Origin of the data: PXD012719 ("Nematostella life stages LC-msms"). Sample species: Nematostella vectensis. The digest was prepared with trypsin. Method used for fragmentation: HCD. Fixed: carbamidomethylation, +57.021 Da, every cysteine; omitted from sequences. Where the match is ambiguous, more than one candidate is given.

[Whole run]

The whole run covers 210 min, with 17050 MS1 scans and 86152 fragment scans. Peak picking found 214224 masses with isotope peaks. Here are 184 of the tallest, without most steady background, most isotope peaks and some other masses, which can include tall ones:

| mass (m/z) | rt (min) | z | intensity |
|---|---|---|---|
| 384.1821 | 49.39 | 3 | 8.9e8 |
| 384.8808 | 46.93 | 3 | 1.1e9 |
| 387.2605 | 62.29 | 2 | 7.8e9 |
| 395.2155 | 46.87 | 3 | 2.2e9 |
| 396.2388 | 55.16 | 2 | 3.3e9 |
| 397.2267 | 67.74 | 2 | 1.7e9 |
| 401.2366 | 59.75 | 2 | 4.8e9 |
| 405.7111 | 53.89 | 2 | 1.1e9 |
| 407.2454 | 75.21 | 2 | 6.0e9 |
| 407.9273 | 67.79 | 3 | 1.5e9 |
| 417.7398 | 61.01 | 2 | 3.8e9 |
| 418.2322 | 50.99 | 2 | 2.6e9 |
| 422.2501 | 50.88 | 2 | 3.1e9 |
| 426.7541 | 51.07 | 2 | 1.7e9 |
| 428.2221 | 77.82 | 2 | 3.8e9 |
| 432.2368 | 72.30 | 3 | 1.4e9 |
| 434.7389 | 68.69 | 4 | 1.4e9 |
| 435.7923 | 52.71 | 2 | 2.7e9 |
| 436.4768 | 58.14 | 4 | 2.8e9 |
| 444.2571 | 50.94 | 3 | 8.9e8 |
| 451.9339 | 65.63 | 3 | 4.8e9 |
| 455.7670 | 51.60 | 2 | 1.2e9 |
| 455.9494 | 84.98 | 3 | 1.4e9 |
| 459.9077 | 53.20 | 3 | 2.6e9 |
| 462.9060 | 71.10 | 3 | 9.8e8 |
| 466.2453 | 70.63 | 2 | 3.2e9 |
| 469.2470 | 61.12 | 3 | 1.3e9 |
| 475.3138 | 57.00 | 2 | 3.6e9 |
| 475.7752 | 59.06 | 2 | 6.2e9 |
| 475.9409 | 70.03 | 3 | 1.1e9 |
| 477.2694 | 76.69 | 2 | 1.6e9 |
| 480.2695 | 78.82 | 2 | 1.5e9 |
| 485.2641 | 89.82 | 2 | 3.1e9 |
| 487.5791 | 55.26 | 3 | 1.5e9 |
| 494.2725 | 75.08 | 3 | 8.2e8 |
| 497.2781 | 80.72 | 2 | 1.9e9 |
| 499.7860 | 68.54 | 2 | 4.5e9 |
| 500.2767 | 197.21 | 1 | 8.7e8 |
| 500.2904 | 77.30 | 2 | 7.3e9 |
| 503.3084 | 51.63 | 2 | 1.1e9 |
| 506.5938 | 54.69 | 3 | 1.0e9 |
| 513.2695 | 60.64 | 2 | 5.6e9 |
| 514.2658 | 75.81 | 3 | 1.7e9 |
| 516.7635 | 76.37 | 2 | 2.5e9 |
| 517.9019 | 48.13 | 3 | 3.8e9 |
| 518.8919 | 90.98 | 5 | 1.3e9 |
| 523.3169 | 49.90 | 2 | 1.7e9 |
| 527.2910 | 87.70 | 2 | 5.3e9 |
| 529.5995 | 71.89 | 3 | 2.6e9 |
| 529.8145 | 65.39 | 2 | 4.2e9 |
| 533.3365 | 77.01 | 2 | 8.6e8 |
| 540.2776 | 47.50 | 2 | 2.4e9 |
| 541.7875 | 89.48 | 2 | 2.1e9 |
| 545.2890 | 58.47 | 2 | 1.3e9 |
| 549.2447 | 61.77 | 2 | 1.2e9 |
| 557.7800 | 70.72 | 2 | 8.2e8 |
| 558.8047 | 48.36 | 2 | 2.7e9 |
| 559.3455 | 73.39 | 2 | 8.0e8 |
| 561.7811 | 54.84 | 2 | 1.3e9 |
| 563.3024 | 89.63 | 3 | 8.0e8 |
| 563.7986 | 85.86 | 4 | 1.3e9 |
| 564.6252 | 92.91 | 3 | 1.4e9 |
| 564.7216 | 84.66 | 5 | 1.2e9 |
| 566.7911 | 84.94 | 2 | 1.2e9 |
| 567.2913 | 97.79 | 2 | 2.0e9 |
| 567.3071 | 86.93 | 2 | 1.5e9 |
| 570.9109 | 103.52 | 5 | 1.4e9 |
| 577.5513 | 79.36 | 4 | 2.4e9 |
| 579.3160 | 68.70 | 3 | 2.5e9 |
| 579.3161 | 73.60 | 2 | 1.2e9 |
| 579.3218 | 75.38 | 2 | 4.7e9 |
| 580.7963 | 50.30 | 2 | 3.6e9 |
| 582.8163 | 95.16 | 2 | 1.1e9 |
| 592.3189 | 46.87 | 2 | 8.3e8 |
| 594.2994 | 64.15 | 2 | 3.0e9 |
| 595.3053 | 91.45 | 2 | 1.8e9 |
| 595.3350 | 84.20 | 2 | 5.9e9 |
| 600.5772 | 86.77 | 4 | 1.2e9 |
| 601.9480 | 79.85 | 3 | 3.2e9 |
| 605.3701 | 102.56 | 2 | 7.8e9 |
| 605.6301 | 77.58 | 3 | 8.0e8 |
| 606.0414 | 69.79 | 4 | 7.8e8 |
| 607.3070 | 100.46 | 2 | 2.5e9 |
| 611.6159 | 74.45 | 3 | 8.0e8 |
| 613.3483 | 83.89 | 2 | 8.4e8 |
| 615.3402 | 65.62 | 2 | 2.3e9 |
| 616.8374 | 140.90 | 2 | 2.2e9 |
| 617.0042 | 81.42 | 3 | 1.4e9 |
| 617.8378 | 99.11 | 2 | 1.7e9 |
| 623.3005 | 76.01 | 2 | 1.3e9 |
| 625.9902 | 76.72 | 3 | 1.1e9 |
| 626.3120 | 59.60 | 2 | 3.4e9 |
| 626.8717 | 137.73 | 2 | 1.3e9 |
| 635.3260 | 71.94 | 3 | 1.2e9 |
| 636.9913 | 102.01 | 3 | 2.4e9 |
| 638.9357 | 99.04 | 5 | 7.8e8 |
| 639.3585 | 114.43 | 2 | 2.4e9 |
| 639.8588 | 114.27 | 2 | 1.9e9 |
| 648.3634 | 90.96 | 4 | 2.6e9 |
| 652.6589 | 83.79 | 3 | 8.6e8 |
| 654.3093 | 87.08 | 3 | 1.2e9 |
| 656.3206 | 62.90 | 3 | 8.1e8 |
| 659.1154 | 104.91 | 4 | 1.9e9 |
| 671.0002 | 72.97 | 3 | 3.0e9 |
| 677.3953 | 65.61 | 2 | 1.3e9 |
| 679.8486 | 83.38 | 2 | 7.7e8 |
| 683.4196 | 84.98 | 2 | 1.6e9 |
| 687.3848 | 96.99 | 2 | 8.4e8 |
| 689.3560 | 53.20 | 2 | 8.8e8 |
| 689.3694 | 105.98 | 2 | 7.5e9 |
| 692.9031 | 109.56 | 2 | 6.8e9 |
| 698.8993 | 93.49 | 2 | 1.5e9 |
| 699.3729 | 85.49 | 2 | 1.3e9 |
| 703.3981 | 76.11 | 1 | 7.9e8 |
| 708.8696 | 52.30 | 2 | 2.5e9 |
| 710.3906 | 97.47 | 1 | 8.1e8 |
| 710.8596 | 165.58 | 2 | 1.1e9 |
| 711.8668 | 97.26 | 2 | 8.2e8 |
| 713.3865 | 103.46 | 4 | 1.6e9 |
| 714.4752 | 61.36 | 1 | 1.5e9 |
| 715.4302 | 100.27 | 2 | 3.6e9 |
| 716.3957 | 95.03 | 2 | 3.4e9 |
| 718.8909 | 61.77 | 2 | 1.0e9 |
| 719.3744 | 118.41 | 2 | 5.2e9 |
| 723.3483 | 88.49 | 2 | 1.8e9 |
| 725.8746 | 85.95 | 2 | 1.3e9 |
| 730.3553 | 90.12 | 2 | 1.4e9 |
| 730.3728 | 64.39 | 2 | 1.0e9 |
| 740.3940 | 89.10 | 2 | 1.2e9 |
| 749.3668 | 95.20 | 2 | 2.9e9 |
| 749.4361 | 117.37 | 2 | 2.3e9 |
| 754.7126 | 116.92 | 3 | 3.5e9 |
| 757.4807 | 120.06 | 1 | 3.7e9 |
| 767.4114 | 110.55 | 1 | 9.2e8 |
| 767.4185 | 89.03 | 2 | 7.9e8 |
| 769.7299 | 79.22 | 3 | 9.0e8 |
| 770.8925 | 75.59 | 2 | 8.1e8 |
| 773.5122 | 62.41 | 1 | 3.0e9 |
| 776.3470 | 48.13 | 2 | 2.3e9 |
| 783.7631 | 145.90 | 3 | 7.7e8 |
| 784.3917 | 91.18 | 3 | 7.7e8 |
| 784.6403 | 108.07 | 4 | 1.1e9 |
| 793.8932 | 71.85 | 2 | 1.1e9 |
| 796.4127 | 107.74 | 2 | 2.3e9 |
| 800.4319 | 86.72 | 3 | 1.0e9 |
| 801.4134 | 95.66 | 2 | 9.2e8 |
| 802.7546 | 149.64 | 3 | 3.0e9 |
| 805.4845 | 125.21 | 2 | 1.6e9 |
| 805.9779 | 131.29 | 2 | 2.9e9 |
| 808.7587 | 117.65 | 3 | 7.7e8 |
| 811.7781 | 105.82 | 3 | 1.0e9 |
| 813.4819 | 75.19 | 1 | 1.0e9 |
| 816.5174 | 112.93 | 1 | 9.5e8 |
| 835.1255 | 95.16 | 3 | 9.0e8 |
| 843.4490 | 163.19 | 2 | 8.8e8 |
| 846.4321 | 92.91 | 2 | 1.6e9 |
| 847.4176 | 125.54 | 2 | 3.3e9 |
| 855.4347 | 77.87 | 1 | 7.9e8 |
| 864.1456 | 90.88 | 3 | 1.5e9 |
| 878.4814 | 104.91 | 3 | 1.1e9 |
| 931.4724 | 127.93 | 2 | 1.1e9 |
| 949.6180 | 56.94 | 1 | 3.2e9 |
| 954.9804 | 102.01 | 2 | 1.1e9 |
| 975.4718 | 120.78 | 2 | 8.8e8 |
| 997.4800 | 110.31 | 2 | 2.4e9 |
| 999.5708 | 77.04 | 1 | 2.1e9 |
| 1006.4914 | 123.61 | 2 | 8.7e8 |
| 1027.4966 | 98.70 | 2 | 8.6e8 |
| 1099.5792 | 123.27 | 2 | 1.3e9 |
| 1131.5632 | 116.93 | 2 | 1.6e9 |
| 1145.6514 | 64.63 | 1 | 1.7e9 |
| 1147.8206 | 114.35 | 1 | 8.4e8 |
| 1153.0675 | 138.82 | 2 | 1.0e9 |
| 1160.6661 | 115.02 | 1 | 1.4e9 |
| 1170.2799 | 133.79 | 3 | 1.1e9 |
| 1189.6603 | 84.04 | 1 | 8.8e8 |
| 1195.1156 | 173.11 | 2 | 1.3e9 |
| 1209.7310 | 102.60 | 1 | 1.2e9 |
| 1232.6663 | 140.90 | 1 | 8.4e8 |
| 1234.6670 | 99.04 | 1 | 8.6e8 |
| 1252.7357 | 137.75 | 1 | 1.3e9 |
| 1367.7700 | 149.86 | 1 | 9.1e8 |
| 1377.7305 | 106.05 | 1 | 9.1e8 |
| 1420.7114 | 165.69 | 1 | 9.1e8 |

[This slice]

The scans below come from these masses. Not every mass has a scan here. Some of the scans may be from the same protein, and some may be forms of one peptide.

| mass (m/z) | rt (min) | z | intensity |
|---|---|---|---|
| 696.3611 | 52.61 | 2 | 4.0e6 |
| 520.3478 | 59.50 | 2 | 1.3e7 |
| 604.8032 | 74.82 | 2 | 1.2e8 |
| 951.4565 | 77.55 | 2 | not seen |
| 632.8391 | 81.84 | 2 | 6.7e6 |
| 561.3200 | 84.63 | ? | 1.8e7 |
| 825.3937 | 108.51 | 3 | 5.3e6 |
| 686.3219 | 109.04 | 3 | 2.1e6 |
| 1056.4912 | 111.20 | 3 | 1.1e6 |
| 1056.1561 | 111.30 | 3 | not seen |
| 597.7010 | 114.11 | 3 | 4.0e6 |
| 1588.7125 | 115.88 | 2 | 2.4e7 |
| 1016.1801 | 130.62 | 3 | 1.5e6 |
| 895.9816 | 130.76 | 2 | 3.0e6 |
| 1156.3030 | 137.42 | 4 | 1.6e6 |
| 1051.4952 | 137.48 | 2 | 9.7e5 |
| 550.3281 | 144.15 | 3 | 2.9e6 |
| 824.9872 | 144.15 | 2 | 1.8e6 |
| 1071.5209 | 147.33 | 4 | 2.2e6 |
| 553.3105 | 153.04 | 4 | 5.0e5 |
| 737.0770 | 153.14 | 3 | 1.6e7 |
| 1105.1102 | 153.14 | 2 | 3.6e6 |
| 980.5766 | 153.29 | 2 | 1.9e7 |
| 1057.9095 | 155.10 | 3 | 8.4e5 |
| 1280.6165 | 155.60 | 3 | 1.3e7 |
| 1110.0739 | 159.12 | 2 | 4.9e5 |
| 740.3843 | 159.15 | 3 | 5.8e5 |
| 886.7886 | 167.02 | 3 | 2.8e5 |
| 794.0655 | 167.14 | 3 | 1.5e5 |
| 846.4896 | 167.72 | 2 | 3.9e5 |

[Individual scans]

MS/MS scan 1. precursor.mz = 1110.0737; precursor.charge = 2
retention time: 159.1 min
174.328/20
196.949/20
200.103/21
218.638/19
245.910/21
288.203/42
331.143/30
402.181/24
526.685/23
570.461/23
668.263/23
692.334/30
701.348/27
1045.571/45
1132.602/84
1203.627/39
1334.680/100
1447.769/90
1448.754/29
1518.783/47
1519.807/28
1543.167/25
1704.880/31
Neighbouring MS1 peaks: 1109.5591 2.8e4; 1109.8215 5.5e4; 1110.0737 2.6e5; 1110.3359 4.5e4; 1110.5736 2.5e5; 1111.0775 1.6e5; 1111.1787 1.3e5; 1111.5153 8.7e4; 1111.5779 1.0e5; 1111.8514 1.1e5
Possible peptides:
- AQMALWAIMASPLIMSTDLR (confident, 99%)
Protein: Alpha-galactosidase (NEMVEDRAFT_v1g170108, A7SFR2)
Assignments: 288.20 y2, 1045.57 y9, 1132.60 y10, 1334.68 y12, 1447.77 y13, 1704.88 y15, 200.10 b2, 331.14 b3, 402.18 b4, 701.35 b6

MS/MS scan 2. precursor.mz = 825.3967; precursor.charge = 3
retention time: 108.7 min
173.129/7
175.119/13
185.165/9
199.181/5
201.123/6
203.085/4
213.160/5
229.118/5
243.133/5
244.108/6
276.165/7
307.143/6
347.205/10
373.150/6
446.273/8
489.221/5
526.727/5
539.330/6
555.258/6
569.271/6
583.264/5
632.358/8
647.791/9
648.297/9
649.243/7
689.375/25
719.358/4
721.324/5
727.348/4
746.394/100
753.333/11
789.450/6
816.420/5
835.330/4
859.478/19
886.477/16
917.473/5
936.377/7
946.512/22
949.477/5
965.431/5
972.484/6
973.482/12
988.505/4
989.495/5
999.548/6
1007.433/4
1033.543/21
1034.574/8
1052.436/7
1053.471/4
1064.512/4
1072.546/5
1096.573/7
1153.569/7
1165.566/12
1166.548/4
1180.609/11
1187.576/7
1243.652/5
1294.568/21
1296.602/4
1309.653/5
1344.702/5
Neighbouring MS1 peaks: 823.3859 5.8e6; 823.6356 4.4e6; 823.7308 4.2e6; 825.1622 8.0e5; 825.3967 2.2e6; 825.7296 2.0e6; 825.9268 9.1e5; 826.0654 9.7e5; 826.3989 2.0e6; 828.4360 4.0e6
Possible peptides:
- GLCVGHEPDSLEFSSLGGWVATR (confident, 99%)
Protein: Alkylglycerone-phosphate synthase (NEMVEDRAFT_v1g240794, A7RUJ7)
Assignments: 175.12 y1, 276.17 y2, 347.21 y3, 446.27 y4, 632.36 y5, 689.38 y6, 746.39 y7, 859.48 y8, 946.51 y9, 1033.54 y10, 1180.61 y11, 1309.65 y12, 753.33 b7, 1052.44 b10, 526.73 b10^2, 583.26 b11^2, 1294.57 b12, 647.79 b12^2, 721.32 b13^2, 173.13 int SL-CO, 201.12 int SL, 243.13 int LE, 244.11 int GW, 648.30 b12^2+i

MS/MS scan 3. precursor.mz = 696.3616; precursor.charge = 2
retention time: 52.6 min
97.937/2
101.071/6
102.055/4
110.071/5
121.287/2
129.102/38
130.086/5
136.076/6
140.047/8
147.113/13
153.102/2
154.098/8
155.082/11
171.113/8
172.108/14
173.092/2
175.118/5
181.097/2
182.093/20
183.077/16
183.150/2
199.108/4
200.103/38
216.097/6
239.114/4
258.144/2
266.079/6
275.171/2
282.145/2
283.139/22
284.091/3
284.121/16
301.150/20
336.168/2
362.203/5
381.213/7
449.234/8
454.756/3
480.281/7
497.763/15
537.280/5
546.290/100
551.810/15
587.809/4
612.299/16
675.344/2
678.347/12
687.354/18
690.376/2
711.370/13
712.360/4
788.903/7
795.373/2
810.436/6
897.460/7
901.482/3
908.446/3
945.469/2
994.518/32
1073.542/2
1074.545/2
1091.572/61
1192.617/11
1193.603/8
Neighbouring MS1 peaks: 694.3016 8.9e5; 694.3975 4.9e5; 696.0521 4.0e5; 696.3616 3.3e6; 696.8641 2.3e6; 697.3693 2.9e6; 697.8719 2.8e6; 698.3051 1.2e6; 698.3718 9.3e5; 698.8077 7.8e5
Possible peptides:
- QATPPSVVYSSQK (confident, 99%)
Protein: NADH dehydrogenase [ubiquinone] 1 alpha subcomplex subunit 7 (NEMVEDRAFT_v1g244078, A7SB58)
Assignments: 147.11 y1, 275.17 y2, 362.20 y3, 449.23 y4, 612.30 y5, 711.37 y6, 810.44 y7, 897.46 y8, 994.52 y9, 497.76 y9^2, 1091.57 y10, 546.29 y10^2, 1192.62 y11, 200.10 b2, 301.15 b3, 129.10 y1-H2O, 130.09 y1-NH3, 258.14 y2-NH3, 1074.55 y10-NH3, 537.28 y10-H2O^2, 587.81 y11-H2O^2, 182.09 b2-H2O, 183.08 b2-NH3, 283.14 b3-H2O, 284.12 b3-NH3, 101.07 a1, 172.11 a2, 687.35 p-H2O^2, 155.08 int AT-H2O, 171.11 int TP-CO, 173.09 int AT, 181.10 int TP-H2O, 199.11 int TP, 216.10 int SQ, 282.15 int PPS, 381.21 int PPSV, 480.28 int PPSVV, 136.08 immonium Y

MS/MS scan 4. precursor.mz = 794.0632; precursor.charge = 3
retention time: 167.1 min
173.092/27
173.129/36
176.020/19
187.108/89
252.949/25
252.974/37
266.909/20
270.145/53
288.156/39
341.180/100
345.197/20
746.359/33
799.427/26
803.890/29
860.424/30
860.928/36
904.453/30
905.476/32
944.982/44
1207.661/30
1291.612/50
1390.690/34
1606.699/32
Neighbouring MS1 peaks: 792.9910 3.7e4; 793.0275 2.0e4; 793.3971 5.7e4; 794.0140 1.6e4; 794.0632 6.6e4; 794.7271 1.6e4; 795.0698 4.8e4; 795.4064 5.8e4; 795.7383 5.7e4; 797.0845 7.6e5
Possible peptides:
- SVTAMGILNTVETMMHVLESSK as its M+2 isotope (probable, 85%)
- SVTAMGILN[+0.9840]TVETMMHVLESSK as its M+1 isotope (unlikely, 5%)
Protein: Importin N-terminal domain-containing protein (NEMVEDRAFT_v1g177781, A7RH01)
Assignments for the first candidate: 799.43 y7, 1291.61 y11, 1390.69 y12, 746.36 y13^2, 944.98 y17^2, 187.11 b2, 288.16 b3, 270.15 b3-H2O, 341.18 b4-H2O, 173.09 int TA

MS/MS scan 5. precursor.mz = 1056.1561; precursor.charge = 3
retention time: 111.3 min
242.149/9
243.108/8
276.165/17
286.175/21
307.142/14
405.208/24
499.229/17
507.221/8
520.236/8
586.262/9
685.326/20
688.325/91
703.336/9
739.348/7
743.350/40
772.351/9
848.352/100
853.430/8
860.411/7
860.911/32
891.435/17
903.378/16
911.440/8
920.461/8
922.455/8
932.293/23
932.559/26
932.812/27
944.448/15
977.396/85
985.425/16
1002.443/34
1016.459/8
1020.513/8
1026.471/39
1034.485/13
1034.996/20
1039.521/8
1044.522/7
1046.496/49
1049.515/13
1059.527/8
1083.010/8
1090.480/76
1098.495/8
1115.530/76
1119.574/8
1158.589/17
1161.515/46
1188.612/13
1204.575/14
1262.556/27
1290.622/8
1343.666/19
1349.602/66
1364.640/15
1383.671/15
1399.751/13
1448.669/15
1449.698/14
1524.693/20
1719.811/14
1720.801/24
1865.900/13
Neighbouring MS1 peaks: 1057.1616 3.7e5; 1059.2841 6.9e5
Possible peptides:
- AAVQCNVCVIPFGGGTSVSTALECPADETR (confident, 99%)
Protein: Alkylglycerone-phosphate synthase (NEMVEDRAFT_v1g240794, A7RUJ7)
Assignments: 276.17 y2, 405.21 y3, 520.24 y4, 688.33 y6, 848.35 y7, 977.40 y8, 1090.48 y9, 1161.52 y10, 1262.56 y11, 1349.60 y12, 1448.67 y13, 1026.47 y20^2, 1083.01 y21^2, 242.15 b3, 743.35 b7, 903.38 b8, 1002.44 b9, 1115.53 b10, 985.43 b9-NH3, 1098.50 b10-NH3, 286.18 int TAL

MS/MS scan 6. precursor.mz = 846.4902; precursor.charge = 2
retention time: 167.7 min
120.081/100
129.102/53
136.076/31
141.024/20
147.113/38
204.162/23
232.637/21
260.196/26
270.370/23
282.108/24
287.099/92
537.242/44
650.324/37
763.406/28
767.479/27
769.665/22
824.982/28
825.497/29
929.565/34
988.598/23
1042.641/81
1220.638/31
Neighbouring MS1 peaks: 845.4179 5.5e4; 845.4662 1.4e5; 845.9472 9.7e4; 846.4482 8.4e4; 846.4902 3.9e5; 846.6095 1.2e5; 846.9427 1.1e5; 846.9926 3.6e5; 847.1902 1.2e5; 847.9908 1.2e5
Possible peptides:
- [+43.0058]-DGALHIIGTLADVLLK (probable, 85%)
Protein: Importin N-terminal domain-containing protein (NEMVEDRAFT_v1g177781, A7RH01)
Assignments: 147.11 y1, 260.20 y2, 929.57 y9, 1042.64 y10, 767.48 y15^2, 287.10 b3, 537.24 b5, 650.32 b6, 763.41 b7, 1220.64 b12, 129.10 y1-H2O

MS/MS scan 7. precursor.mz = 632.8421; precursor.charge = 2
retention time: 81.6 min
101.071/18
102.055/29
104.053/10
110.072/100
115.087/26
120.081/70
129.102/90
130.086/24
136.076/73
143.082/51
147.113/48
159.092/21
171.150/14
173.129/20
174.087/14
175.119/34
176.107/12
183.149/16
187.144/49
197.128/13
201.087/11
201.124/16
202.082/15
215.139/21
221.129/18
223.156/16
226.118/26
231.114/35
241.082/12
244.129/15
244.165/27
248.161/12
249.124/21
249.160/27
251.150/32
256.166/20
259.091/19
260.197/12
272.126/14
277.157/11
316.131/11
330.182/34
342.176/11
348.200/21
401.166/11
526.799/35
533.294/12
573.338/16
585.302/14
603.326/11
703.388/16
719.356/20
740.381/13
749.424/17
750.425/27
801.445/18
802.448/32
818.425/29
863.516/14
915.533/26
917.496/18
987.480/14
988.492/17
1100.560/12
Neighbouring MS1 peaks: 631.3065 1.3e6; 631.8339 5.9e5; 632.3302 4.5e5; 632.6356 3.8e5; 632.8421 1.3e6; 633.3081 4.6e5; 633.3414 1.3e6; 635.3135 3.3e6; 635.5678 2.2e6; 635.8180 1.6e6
Possible peptides:
- FTVVVADTGDIK (confident, 99%)
Protein: Transaldolase (NEMVEDRAFT_v1g177058, A7RF51)
Assignments: 147.11 y1, 260.20 y2, 533.29 y5, 719.36 y7, 818.43 y8, 917.50 y9, 249.12 b2, 129.10 y1-H2O, 130.09 y1-NH3, 231.11 b2-H2O, 330.18 b3-H2O, 987.48 b10-H2O, 1100.56 b11-H2O, 221.13 a2, 120.08 immonium F, 988.49 b10-H2O+i

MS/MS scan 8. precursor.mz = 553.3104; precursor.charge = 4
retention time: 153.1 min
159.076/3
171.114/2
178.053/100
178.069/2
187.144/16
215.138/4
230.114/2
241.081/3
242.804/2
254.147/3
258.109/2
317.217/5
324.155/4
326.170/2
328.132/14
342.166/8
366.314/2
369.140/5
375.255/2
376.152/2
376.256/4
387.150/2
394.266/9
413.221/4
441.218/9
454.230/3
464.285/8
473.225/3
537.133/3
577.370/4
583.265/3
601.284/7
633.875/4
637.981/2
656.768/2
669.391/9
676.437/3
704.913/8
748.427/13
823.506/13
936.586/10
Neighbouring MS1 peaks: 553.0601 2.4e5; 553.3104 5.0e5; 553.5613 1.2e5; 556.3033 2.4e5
Possible peptides:
- TLEEQISAASDKLFVLFGLK as its M+1 isotope (confident, 99%)
Protein: Transaldolase (NEMVEDRAFT_v1g177058, A7RF51)
Assignments: 317.22 y3, 464.29 y4, 577.37 y5, 676.44 y6, 823.51 y7, 936.59 y8, 633.88 y11^2, 669.39 y12^2, 704.91 y13^2, 748.43 y14^2, 215.14 b2, 473.23 b4, 601.28 b5, 326.17 b3-H2O, 583.27 b5-H2O, 187.14 a2, 230.11 int SAA, 369.14 int EEQ-H2O, 387.15 int EEQ

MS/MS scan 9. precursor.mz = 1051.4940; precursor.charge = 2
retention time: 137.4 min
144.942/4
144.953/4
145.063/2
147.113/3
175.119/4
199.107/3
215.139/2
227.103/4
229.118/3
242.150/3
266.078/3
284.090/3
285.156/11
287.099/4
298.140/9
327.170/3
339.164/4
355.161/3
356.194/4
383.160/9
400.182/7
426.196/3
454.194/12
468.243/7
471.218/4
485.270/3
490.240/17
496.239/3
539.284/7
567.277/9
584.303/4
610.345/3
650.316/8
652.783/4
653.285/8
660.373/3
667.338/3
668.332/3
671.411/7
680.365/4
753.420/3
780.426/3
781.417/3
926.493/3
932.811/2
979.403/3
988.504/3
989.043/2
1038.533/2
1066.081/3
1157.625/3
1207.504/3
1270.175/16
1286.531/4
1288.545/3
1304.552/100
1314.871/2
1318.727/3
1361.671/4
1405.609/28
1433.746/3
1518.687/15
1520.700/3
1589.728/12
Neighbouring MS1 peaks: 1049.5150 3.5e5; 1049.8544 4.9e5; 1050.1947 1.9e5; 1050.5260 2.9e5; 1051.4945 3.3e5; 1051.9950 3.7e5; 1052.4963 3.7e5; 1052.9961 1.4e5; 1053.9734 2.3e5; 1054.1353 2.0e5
Possible peptides:
- LDNGLALTPPMGWMDWER (confident, 99%)
Protein: Alpha-galactosidase (NEMVEDRAFT_v1g170108, A7SFR2)
Assignments: 175.12 y1, 490.24 y3, 979.40 y7, 1207.50 y9, 1304.55 y10, 652.78 y10^2, 1405.61 y11, 1518.69 y12, 1589.73 y13, 229.12 b2, 400.18 b4, 584.30 b6, 383.16 b4-NH3, 496.24 b5-NH3, 567.28 b6-NH3, 680.37 b7-NH3, 780.43 b8-H2O, 199.11 int TP, 215.14 int LT, 242.15 int GLA, 285.16 int NGL, 287.10 int DNG, 356.19 int NGLA

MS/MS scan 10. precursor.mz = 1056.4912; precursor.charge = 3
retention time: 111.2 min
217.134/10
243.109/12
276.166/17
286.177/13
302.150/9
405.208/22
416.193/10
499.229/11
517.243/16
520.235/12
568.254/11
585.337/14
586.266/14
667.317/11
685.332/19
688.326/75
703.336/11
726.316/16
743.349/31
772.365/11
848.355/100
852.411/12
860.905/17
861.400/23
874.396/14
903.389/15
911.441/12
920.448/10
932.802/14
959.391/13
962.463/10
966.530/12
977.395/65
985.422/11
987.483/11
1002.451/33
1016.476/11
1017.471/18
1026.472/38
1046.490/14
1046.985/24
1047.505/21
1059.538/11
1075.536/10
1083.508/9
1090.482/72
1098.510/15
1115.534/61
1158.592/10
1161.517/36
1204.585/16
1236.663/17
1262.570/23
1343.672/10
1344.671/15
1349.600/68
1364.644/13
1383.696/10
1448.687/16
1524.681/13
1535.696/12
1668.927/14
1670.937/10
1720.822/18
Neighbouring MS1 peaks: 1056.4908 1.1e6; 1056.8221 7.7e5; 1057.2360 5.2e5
Possible peptides:
- AAVQCNVCVIPFGGGTSVSTALECPADETR as its M+1 isotope (confident, 99%)
Protein: Alkylglycerone-phosphate synthase (NEMVEDRAFT_v1g240794, A7RUJ7)
Assignments: 276.17 y2, 405.21 y3, 520.24 y4, 688.33 y6, 848.36 y7, 977.40 y8, 1090.48 y9, 1161.52 y10, 1262.57 y11, 1349.60 y12, 1535.70 y14, 1026.47 y20^2, 743.35 b7, 903.39 b8, 1002.45 b9, 1115.53 b10, 959.39 y8-H2O, 1017.47 y20-H2O^2, 726.32 b7-NH3, 985.42 b9-NH3, 1098.51 b10-NH3, 286.18 int TAL, 302.15 int PFG, 416.19 int PFGGG, 517.24 int PFGGGT

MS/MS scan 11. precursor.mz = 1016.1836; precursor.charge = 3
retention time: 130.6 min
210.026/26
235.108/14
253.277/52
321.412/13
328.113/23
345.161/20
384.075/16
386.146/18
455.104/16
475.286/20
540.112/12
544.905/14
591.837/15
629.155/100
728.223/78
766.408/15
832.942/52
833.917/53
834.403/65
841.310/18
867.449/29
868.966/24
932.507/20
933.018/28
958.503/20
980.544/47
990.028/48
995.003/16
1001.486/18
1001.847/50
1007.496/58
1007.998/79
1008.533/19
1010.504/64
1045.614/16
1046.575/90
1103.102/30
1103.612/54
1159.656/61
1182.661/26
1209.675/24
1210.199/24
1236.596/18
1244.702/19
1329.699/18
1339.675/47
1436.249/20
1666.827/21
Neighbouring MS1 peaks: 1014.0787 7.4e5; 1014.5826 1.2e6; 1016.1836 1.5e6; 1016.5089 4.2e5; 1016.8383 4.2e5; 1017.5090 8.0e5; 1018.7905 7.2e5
Possible peptides: none found

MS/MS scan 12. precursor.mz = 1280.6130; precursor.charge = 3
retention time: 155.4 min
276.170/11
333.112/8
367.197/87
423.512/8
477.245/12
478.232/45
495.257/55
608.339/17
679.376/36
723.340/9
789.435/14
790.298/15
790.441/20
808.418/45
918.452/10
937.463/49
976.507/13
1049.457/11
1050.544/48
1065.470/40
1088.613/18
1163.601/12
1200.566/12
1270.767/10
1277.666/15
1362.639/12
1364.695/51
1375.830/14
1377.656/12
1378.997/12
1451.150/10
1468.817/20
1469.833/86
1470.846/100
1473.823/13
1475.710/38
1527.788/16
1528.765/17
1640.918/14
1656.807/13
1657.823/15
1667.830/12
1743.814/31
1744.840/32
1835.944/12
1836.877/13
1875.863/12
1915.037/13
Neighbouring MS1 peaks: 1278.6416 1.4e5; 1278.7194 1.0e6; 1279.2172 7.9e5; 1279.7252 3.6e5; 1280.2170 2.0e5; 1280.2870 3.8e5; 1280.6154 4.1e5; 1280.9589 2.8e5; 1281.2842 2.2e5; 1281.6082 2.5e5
Possible peptides:
- FKPTDCTTNPSLIFAAAQMSEYSNLLEEAIQYGK as its M+2 isotope (likely, 70%)
- FKPTDCTTNPSLIFAAAQ[+0.9840]MSEYSNLLEEAIQYGK as its M+1 isotope (unlikely, 25%)
Protein: Transaldolase (NEMVEDRAFT_v1g177058, A7RF51)
Assignments for the first candidate: 367.20 y3, 495.26 y4, 608.34 y5, 679.38 y6, 808.42 y7, 937.46 y8, 1050.54 y9, 1277.67 y11, 1364.70 y12, 1527.79 y13, 1656.81 y14, 1743.81 y15, 276.17 b2, 1065.47 b9, 1362.64 b12, 1475.71 b13, 918.45 b17^2, 477.25 y4-H2O, 478.23 y4-NH3, 1836.88 y33-H2O^2, 1657.82 y14+i

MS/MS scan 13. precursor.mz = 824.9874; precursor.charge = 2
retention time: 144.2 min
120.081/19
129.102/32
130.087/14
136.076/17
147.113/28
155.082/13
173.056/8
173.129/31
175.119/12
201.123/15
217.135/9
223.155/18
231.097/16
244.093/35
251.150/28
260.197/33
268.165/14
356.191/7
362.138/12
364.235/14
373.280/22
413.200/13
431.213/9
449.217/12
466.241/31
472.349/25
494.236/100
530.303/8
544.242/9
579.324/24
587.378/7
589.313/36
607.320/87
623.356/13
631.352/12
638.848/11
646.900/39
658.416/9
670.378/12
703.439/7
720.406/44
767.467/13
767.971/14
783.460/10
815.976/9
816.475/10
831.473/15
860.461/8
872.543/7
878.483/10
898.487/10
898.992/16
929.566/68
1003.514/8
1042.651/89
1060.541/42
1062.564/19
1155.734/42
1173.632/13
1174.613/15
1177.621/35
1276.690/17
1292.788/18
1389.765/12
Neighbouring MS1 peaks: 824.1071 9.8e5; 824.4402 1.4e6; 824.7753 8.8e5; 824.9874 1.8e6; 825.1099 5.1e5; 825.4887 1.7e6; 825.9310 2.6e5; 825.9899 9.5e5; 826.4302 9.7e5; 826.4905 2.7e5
Relative to scan 6, the neutral mass is about 43.01 Da lighter. Shared peaks include scan 6's y1, y2, y9, y10 and y15^2. Shifted by that mass: that scan's b3 to 244.09, b5 to 494.24, b6 to 607.32, b7 to 720.41, b12 to 1177.62.
Possible peptides:
- DGALHIIGTLADVLLK (confident, 99%)
Protein: Importin N-terminal domain-containing protein (NEMVEDRAFT_v1g177781, A7RH01)
Assignments: 147.11 y1, 260.20 y2, 373.28 y3, 472.35 y4, 587.38 y5, 658.42 y6, 872.54 y8, 929.57 y9, 1042.65 y10, 1155.73 y11, 1292.79 y12, 646.90 y12^2, 703.44 y13^2, 767.47 y15^2, 173.06 b2, 244.09 b3, 494.24 b5, 607.32 b6, 720.41 b7, 1177.62 b12, 589.31 b12^2, 1276.69 b13, 638.85 b13^2, 1389.77 b14, 129.10 y1-H2O, 130.09 y1-NH3, 860.46 b9-H2O, 466.24 a5, 579.32 a6, 815.98 p-H2O^2, 816.48 p-NH3^2, 223.16 int LH-CO, 251.15 int LH, 364.24 int LHI, 767.97 y15^2+i
Further peaks fit a co-eluting peptide: SITEMLPGILNQLGGDSLTNLQR [z=3] - 175.12 y1, 201.12 b2, 431.21 b4, 530.30 y4, 631.35 y5, 831.47 y7, 1003.51 y9, 1060.54 y10

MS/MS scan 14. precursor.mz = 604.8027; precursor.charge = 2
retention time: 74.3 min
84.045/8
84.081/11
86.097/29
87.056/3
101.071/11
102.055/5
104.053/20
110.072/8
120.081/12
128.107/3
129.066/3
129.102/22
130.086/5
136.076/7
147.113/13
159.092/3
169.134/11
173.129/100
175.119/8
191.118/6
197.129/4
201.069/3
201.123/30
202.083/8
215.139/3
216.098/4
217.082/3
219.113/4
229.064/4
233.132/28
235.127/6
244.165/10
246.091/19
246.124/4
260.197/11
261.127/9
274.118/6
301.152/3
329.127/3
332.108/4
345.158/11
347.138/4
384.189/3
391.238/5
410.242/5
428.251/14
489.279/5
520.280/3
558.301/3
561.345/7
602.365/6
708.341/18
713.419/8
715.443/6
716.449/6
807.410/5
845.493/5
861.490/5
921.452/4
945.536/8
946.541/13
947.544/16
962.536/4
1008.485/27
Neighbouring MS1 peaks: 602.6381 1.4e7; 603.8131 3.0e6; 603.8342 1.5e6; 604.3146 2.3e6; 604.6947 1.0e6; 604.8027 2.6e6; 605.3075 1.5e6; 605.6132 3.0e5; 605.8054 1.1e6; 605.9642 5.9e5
Possible peptides:
- TVSNVGMEMLK (confident, 99%)
Protein: Alkylglycerone-phosphate synthase (NEMVEDRAFT_v1g240794, A7RUJ7)
Assignments: 147.11 y1, 260.20 y2, 391.24 y3, 520.28 y4, 708.34 y6, 807.41 y7, 921.45 y8, 1008.49 y9, 201.12 b2, 129.10 y1-H2O, 130.09 y1-NH3, 384.19 b4-H2O, 173.13 a2, 202.08 int SN, 301.15 int VSN, 84.05 immonium E-H2O, 84.08 immonium K-NH3, 86.10 immonium L/I, 87.06 immonium N, 102.06 immonium E, 104.05 immonium M

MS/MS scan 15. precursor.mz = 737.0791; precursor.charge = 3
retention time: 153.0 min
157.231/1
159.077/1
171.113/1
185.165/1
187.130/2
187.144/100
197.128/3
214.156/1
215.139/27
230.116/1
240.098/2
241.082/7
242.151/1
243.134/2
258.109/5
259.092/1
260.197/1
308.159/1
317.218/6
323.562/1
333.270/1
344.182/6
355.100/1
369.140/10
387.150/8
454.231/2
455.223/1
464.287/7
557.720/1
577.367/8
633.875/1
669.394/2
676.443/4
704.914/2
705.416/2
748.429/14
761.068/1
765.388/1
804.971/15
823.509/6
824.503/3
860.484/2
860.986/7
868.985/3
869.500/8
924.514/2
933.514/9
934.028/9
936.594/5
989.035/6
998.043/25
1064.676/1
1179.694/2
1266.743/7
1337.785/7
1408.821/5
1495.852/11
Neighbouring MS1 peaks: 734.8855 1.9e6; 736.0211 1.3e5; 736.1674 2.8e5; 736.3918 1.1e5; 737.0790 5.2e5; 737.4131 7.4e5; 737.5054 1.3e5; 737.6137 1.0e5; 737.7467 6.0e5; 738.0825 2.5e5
Possible peptides:
- TLEEQISAASDKLFVLFGLK (probable, 90%)
Protein: Transaldolase (NEMVEDRAFT_v1g177058, A7RF51)
Assignments: 260.20 y2, 317.22 y3, 464.29 y4, 577.37 y5, 676.44 y6, 823.51 y7, 936.59 y8, 1064.68 y9, 1266.74 y11, 633.88 y11^2, 1337.79 y12, 669.39 y12^2, 1408.82 y13, 704.91 y13^2, 1495.85 y14, 748.43 y14^2, 804.97 y15^2, 933.51 y17^2, 998.04 y18^2, 215.14 b2, 344.18 b3, 860.48 y16-NH3^2, 924.51 y17-H2O^2, 989.04 y18-H2O^2, 197.13 b2-H2O, 187.14 a2, 159.08 int SA, 171.11 int GL, 214.16 int QI-CO, 240.10 int EQ-H2O, 241.08 int EE-H2O, 242.15 int QI, 243.13 int LE, 258.11 int EQ, 259.09 int EE, 369.14 int EEQ-H2O, 387.15 int EEQ, 705.42 y13^2+i

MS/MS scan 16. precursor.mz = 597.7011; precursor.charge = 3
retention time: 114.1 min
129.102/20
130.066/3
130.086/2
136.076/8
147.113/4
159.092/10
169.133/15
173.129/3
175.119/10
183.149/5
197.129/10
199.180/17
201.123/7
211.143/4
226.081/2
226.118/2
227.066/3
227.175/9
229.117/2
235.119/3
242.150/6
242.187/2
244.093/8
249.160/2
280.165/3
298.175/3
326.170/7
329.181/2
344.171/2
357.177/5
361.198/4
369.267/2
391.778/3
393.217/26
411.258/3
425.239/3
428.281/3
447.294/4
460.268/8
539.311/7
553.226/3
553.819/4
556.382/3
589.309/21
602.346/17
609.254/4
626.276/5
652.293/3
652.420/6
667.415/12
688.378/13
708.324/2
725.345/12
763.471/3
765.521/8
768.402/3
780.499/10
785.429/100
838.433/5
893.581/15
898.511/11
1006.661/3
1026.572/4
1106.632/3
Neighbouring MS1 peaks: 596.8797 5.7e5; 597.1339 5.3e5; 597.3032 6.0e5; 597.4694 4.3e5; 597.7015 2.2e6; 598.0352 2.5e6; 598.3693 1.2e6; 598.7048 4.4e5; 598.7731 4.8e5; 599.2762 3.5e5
Possible peptides:
- ILKPLSLQLPVEVWR (confident, 99%)
Protein: FAD dependent oxidoreductase domain-containing protein (NEMVEDRAFT_v1g163554, A7RWL6)
Assignments: 175.12 y1, 361.20 y2, 460.27 y3, 589.31 y4, 688.38 y5, 785.43 y6, 393.22 y6^2, 898.51 y7, 1026.57 y8, 227.18 b2, 765.52 b7, 893.58 b8, 447.29 b8^2, 1006.66 b9, 344.17 y2-NH3, 768.40 y6-NH3, 169.13 b3-H2O^2, 199.18 a2, 173.13 int LS-CO, 183.15 int PL-CO, 197.13 int PV, 201.12 int LS, 211.14 int PL, 229.12 int VE, 242.15 int LQ, 242.19 int LK, 280.17 int PLS-H2O, 298.18 int PLS, 326.17 int PVE, 329.18 int SLQ, 411.26 int PLSL, 425.24 int PVEV, 159.09 immonium W

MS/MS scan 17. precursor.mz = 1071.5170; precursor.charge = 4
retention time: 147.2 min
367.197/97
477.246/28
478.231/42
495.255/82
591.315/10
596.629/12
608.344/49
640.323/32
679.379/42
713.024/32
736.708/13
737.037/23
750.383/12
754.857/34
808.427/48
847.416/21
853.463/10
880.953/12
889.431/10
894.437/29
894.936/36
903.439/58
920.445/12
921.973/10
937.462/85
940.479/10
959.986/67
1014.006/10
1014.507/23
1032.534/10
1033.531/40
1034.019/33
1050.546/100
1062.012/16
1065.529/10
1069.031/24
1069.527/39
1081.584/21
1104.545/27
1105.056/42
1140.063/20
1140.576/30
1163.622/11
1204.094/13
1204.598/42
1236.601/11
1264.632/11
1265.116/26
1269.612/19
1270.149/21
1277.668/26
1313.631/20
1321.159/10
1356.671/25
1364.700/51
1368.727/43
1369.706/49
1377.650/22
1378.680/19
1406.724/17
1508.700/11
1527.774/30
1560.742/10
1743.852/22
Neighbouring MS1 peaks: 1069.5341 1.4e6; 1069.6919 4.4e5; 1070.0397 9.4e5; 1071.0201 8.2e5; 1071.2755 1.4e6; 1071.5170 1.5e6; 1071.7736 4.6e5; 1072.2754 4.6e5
Possible peptides:
- SIDKFKPTDCTTNPSLIFAAAQMSEYSNLLEEAIQYGK as its M+2 isotope (likely, 65%)
- SIDKFKPTDCTTNPSLIFAAAQ[+0.9840]MSEYSNLLEEAIQYGK as its M+1 isotope (unlikely, 25%)
Protein: Transaldolase (NEMVEDRAFT_v1g177058, A7RF51)
Assignments for the first candidate: 367.20 y3, 495.26 y4, 608.34 y5, 679.38 y6, 808.43 y7, 937.46 y8, 1050.55 y9, 1163.62 y10, 1277.67 y11, 1364.70 y12, 1527.77 y13, 1743.85 y15, 591.32 b5, 1032.53 b9, 1508.70 b13, 754.86 b13^2, 903.44 b16^2, 959.99 b17^2, 640.32 b17^3, 1033.53 b18^2, 1069.03 b19^2, 713.02 b19^3, 1104.55 b20^2, 736.71 b20^3, 1140.06 b21^2, 1204.09 b22^2, 1269.61 b23^2, 1377.65 b25^2, 477.25 y4-H2O, 478.23 y4-NH3, 920.45 y8-NH3, 1378.68 y25-NH3^2, 1014.51 b9-H2O, 894.44 b16-H2O^2, 894.94 b16-NH3^2, 737.04 b20^3+i, 1069.53 b19^2+i, 1105.06 b20^2+i, 1204.60 b22^2+i

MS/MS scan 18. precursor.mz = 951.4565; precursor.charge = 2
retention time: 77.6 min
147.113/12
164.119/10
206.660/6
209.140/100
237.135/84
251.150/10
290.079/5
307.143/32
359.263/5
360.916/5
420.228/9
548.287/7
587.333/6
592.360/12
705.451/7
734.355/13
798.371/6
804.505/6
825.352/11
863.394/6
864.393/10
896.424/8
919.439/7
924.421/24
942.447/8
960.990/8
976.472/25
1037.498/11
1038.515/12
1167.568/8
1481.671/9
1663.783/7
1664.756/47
Possible peptides:
- HVGEECLVLEGEQLCK as its M+2 isotope (confident, 99%)
Protein: FAD dependent oxidoreductase domain-containing protein (NEMVEDRAFT_v1g163554, A7RWL6)
Assignments: 147.11 y1, 307.14 y2, 420.23 y3, 548.29 y4, 734.36 y6, 863.39 y7, 976.47 y8, 1663.78 y14, 237.14 b2, 825.35 b7, 924.42 b8, 1037.50 b9, 209.14 a2, 896.42 a8, 290.08 int EC, 864.39 y7+i

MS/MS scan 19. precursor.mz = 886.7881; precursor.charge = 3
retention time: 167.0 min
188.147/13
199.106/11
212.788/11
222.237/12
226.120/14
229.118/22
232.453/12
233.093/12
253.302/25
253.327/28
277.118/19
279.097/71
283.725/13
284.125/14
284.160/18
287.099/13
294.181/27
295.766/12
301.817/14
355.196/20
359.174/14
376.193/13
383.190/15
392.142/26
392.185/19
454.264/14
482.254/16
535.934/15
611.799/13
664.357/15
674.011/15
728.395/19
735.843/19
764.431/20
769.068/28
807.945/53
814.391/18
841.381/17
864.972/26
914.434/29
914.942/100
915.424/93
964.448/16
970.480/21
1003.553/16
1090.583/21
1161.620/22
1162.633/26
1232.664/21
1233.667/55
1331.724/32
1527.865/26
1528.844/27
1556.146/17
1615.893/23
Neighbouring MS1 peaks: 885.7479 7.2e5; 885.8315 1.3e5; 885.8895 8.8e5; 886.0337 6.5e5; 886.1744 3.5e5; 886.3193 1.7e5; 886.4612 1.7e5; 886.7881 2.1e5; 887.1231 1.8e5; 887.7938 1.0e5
Possible peptides:
- YDIFEDFISPVVAASTFLHTAVSK as its M+1 isotope (probable, 90%)
Protein: Importin N-terminal domain-containing protein (NEMVEDRAFT_v1g177781, A7RH01)
Assignments: 1003.55 y9, 1090.58 y10, 1161.62 y11, 1232.66 y12, 1331.72 y13, 1527.87 y15, 764.43 y15^2, 807.95 y16^2, 279.10 b2, 392.19 b3, 284.16 int SPV, 392.14 int FED, 1162.63 y11+i, 1233.67 y12+i

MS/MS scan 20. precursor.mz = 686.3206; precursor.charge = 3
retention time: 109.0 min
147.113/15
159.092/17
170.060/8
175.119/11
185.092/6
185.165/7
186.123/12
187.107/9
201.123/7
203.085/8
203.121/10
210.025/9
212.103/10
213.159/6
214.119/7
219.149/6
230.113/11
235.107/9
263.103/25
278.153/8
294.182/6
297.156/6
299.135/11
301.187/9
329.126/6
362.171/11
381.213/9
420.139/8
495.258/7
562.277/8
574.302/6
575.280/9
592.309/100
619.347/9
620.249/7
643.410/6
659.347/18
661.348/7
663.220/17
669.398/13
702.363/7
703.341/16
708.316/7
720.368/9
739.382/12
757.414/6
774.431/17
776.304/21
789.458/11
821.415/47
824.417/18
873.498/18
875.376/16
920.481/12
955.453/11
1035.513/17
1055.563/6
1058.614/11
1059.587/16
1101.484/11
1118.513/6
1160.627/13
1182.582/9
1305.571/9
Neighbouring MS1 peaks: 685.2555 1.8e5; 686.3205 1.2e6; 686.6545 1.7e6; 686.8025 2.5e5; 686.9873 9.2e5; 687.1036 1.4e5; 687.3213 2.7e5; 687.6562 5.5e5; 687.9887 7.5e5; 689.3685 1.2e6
Possible peptides:
- GADCCVLVFDVTQPNSFK (confident, 99%)
Protein: Rab7 (NEMVEDRAFT_v1g181611, A7RT62)
Assignments: 147.11 y1, 294.18 y2, 381.21 y3, 495.26 y4, 592.31 y5, 720.37 y6, 821.42 y7, 920.48 y8, 1035.51 y9, 1182.58 y10, 663.22 b6, 776.30 b7, 875.38 b8, 574.30 y5-H2O, 575.28 y5-NH3, 702.36 y6-H2O, 703.34 y6-NH3, 185.17 int VL-CO, 201.12 int VT, 212.10 int PN, 213.16 int VL, 230.11 int TQ, 235.11 int SF, 263.10 int FD, 299.14 int PNS, 362.17 int VFD, 420.14 int CCV

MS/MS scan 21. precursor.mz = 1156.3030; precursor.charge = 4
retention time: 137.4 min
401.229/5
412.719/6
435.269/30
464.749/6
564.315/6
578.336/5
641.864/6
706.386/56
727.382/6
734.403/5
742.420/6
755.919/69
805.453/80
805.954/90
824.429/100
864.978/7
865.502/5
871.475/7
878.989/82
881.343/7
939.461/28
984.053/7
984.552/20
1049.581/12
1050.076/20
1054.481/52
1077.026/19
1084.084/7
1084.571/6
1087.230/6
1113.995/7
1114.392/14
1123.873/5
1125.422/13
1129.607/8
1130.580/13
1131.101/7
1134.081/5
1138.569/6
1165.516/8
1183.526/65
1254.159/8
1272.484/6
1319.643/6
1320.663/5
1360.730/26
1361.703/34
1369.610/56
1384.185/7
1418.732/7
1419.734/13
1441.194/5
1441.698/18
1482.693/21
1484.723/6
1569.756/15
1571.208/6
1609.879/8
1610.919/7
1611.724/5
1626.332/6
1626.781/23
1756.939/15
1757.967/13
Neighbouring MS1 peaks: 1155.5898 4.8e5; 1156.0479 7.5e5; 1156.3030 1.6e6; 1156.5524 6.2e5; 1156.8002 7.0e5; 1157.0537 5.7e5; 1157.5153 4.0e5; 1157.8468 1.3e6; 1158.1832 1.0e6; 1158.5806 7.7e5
Possible peptides:
- IMRPHVHGIIQEVVFPLMCYTDEDQELWEDDPYEFIR as its M+2 isotope (probable, 95%)
Protein: Importin N-terminal domain-containing protein (NEMVEDRAFT_v1g177781, A7RH01)
Assignments: 435.27 y3, 564.32 y4, 727.38 y5, 824.43 y6, 412.72 y6^2, 939.46 y7, 1054.48 y8, 1183.53 y9, 1369.61 y10, 1482.69 y11, 1611.72 y12, 401.23 b3, 734.40 b6, 871.48 b7, 464.75 b8^2, 641.86 b11^2, 706.39 b12^2, 755.92 b13^2, 1609.88 b14, 805.45 b14^2, 1756.94 b15, 878.99 b15^2, 984.05 b17^2, 1049.58 b18^2, 1129.61 b19^2, 1441.19 b24^2, 1569.76 b26^2, 1165.52 y9-H2O, 805.95 b14^2+i, 984.55 b17^2+i, 1050.08 b18^2+i, 1441.70 b24^2+i

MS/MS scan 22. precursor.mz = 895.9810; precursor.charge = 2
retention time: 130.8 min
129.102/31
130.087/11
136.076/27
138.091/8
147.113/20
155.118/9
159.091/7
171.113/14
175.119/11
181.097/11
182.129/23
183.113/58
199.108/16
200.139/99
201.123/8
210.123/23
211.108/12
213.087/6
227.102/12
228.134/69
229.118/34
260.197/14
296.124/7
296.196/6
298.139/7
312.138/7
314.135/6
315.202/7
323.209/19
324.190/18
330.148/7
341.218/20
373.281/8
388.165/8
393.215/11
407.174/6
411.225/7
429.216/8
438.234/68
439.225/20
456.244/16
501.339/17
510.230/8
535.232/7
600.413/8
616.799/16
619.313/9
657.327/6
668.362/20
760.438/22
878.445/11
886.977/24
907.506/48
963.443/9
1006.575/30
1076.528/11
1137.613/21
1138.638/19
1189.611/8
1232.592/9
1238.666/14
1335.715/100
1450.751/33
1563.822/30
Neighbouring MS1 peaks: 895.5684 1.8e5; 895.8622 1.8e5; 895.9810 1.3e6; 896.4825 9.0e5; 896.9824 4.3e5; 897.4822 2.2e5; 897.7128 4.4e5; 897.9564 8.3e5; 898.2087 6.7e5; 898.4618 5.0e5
Possible peptides:
- QVLDPTMVFCVQILK (confident, 99%)
Protein: Importin N-terminal domain-containing protein (NEMVEDRAFT_v1g177781, A7RH01)
Assignments: 147.11 y1, 260.20 y2, 373.28 y3, 501.34 y4, 600.41 y5, 760.44 y6, 907.51 y7, 1006.58 y8, 1137.61 y9, 1238.67 y10, 1335.72 y11, 668.36 y11^2, 1450.75 y12, 1563.82 y13, 228.13 b2, 341.22 b3, 456.24 b4, 129.10 y1-H2O, 130.09 y1-NH3, 210.12 b2-H2O, 211.11 b2-NH3, 323.21 b3-H2O, 324.19 b3-NH3, 438.23 b4-H2O, 200.14 a2, 886.98 p-H2O^2, 171.11 int PT-CO, 181.10 int PT-H2O, 199.11 int PT, 201.12 int LD-CO, 213.09 int DP, 229.12 int LD, 296.12 int DPT-H2O, 312.14 int PTM-H2O, 314.14 int DPT, 330.15 int PTM, 388.17 int CVQ, 407.17 int VFC, 429.22 int PTMV, 535.23 int FCVQ

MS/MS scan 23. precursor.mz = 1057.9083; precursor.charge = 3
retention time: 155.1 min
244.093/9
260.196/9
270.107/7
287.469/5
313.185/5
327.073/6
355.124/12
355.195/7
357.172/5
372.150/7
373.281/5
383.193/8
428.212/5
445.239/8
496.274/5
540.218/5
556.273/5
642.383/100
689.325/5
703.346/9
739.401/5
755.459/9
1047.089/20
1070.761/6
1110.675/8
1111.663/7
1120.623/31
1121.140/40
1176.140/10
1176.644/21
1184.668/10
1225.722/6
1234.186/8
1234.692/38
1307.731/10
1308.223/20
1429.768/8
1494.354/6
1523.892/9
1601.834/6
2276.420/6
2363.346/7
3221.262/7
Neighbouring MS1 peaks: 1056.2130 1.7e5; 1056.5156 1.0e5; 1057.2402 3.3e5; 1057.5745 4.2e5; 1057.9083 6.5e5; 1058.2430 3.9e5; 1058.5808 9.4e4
Possible peptides:
- ALQDQFVQFGGVLQDGEKVLEIIPGDIIK as its M+2 isotope (likely, 70%)
- ALQDQFVQ[+0.9840]FGGVLQDGEKVLEIIPGDIIK as its M+1 isotope (unlikely, 20%)
Protein: FAD dependent oxidoreductase domain-containing protein (NEMVEDRAFT_v1g163554, A7RWL6)
Assignments for the first candidate: 260.20 y2, 373.28 y3, 642.38 y6, 755.46 y7, 1110.68 y10, 1523.89 y14, 1047.09 y20^2, 1120.62 y21^2, 1184.67 y22^2, 1234.19 y23^2, 1307.73 y24^2, 313.19 b3, 428.21 b4, 556.27 b5, 703.35 b6, 1176.14 y22-NH3^2, 244.09 int QD, 270.11 int PGD, 372.15 int QDQ, 383.19 int IPGD, 496.27 int PGDII, 1176.64 y22-NH3^2+i, 1234.69 y23^2+i, 1308.22 y24^2+i

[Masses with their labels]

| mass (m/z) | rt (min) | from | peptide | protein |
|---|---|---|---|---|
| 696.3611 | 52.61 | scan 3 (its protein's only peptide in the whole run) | QATPPSVVYSSQK | NADH dehydrogenase [ubiquinone] 1 alpha subcomplex subunit 7 (A7SB58) (rests on one peptide) |
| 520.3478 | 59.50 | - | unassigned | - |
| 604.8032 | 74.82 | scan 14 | TVSNVGMEMLK | Alkylglycerone-phosphate synthase (A7RUJ7) |
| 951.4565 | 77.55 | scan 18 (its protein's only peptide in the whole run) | HVGEECLVLEGEQLCK as its M+2 isotope | FAD dependent oxidoreductase domain-containing protein (A7RWL6) (rests on one peptide) |
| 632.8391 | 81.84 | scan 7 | FTVVVADTGDIK | Transaldolase (A7RF51) |
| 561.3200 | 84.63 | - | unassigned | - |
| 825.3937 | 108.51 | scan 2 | GLCVGHEPDSLEFSSLGGWVATR | Alkylglycerone-phosphate synthase (A7RUJ7) |
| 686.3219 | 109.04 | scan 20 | GADCCVLVFDVTQPNSFK | Rab7 (A7RT62) |
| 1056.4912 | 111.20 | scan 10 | AAVQCNVCVIPFGGGTSVSTALECPADETR as its M+1 isotope | Alkylglycerone-phosphate synthase (A7RUJ7) |
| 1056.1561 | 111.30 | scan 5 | AAVQCNVCVIPFGGGTSVSTALECPADETR | Alkylglycerone-phosphate synthase (A7RUJ7) |
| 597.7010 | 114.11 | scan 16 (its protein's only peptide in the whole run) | ILKPLSLQLPVEVWR | FAD dependent oxidoreductase domain-containing protein (A7RWL6) (rests on one peptide) |
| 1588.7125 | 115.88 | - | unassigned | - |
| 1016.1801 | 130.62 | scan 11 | unassigned | - |
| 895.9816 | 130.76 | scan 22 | QVLDPTMVFCVQILK | Importin N-terminal domain-containing protein (A7RH01) |
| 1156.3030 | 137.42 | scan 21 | IMRPHVHGIIQEVVFPLMCYTDEDQELWEDDPYEFIR as its M+2 isotope | Importin N-terminal domain-containing protein (A7RH01) |
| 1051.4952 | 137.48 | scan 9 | LDNGLALTPPMGWMDWER | Alpha-galactosidase (A7SFR2) |
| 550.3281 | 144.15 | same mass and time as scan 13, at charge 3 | DGALHIIGTLADVLLK | Importin N-terminal domain-containing protein (A7RH01) |
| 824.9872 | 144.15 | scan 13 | DGALHIIGTLADVLLK | Importin N-terminal domain-containing protein (A7RH01) |
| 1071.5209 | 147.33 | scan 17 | SIDKFKPTDCTTNPSLIFAAAQMSEYSNLLEEAIQYGK as its M+2 isotope (uncertain) | Transaldolase (A7RF51) |
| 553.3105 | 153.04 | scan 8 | TLEEQISAASDKLFVLFGLK as its M+1 isotope | Transaldolase (A7RF51) |
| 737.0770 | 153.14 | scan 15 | TLEEQISAASDKLFVLFGLK | Transaldolase (A7RF51) |
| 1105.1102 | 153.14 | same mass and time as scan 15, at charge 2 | TLEEQISAASDKLFVLFGLK | Transaldolase (A7RF51) |
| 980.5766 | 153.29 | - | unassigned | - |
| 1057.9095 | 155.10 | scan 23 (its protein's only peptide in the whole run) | ALQDQFVQFGGVLQDGEKVLEIIPGDIIK as its M+2 isotope (uncertain) | FAD dependent oxidoreductase domain-containing protein (A7RWL6) (rests on one peptide) |
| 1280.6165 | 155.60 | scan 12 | FKPTDCTTNPSLIFAAAQMSEYSNLLEEAIQYGK as its M+2 isotope (uncertain) | Transaldolase (A7RF51) |
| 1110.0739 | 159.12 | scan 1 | AQMALWAIMASPLIMSTDLR | Alpha-galactosidase (A7SFR2) |
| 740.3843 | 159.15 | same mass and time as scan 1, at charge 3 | AQMALWAIMASPLIMSTDLR | Alpha-galactosidase (A7SFR2) |
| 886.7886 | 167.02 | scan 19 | YDIFEDFISPVVAASTFLHTAVSK as its M+1 isotope | Importin N-terminal domain-containing protein (A7RH01) |
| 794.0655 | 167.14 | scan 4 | SVTAMGILNTVETMMHVLESSK as its M+2 isotope | Importin N-terminal domain-containing protein (A7RH01) |
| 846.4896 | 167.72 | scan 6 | [+43.0058]-DGALHIIGTLADVLLK | Importin N-terminal domain-containing protein (A7RH01) |

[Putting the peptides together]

- Scans 1 and 9: 2 peptides of Alpha-galactosidase (NEMVEDRAFT_v1g170108, A7SFR2). These scans cover residues 22-39 and 272-291 of its 406 residues.
- Scans 2, 5, 10 and 14: 3 peptides of Alkylglycerone-phosphate synthase (NEMVEDRAFT_v1g240794, A7RUJ7). These scans cover residues 175-204, 246-268 and 581-591 of its 609 residues.
- Scans 4, 6, 13, 19, 21 and 22: 5 peptides of Importin N-terminal domain-containing protein (NEMVEDRAFT_v1g177781, A7RH01). These scans cover residues 300-336, 339-362, 365-379, 391-406 and 568-589 of its 994 residues.
- Scans 7, 8, 12, 15 and 17: 4 peptides of Transaldolase (NEMVEDRAFT_v1g177058, A7RF51). These scans cover residues 11-60 and 65-84 of its 323 residues.
- Scans 16, 18 and 23: 3 peptides of FAD dependent oxidoreductase domain-containing protein (NEMVEDRAFT_v1g163554, A7RWL6). These scans cover residues 111-126, 156-184 and 208-222 of its 393 residues.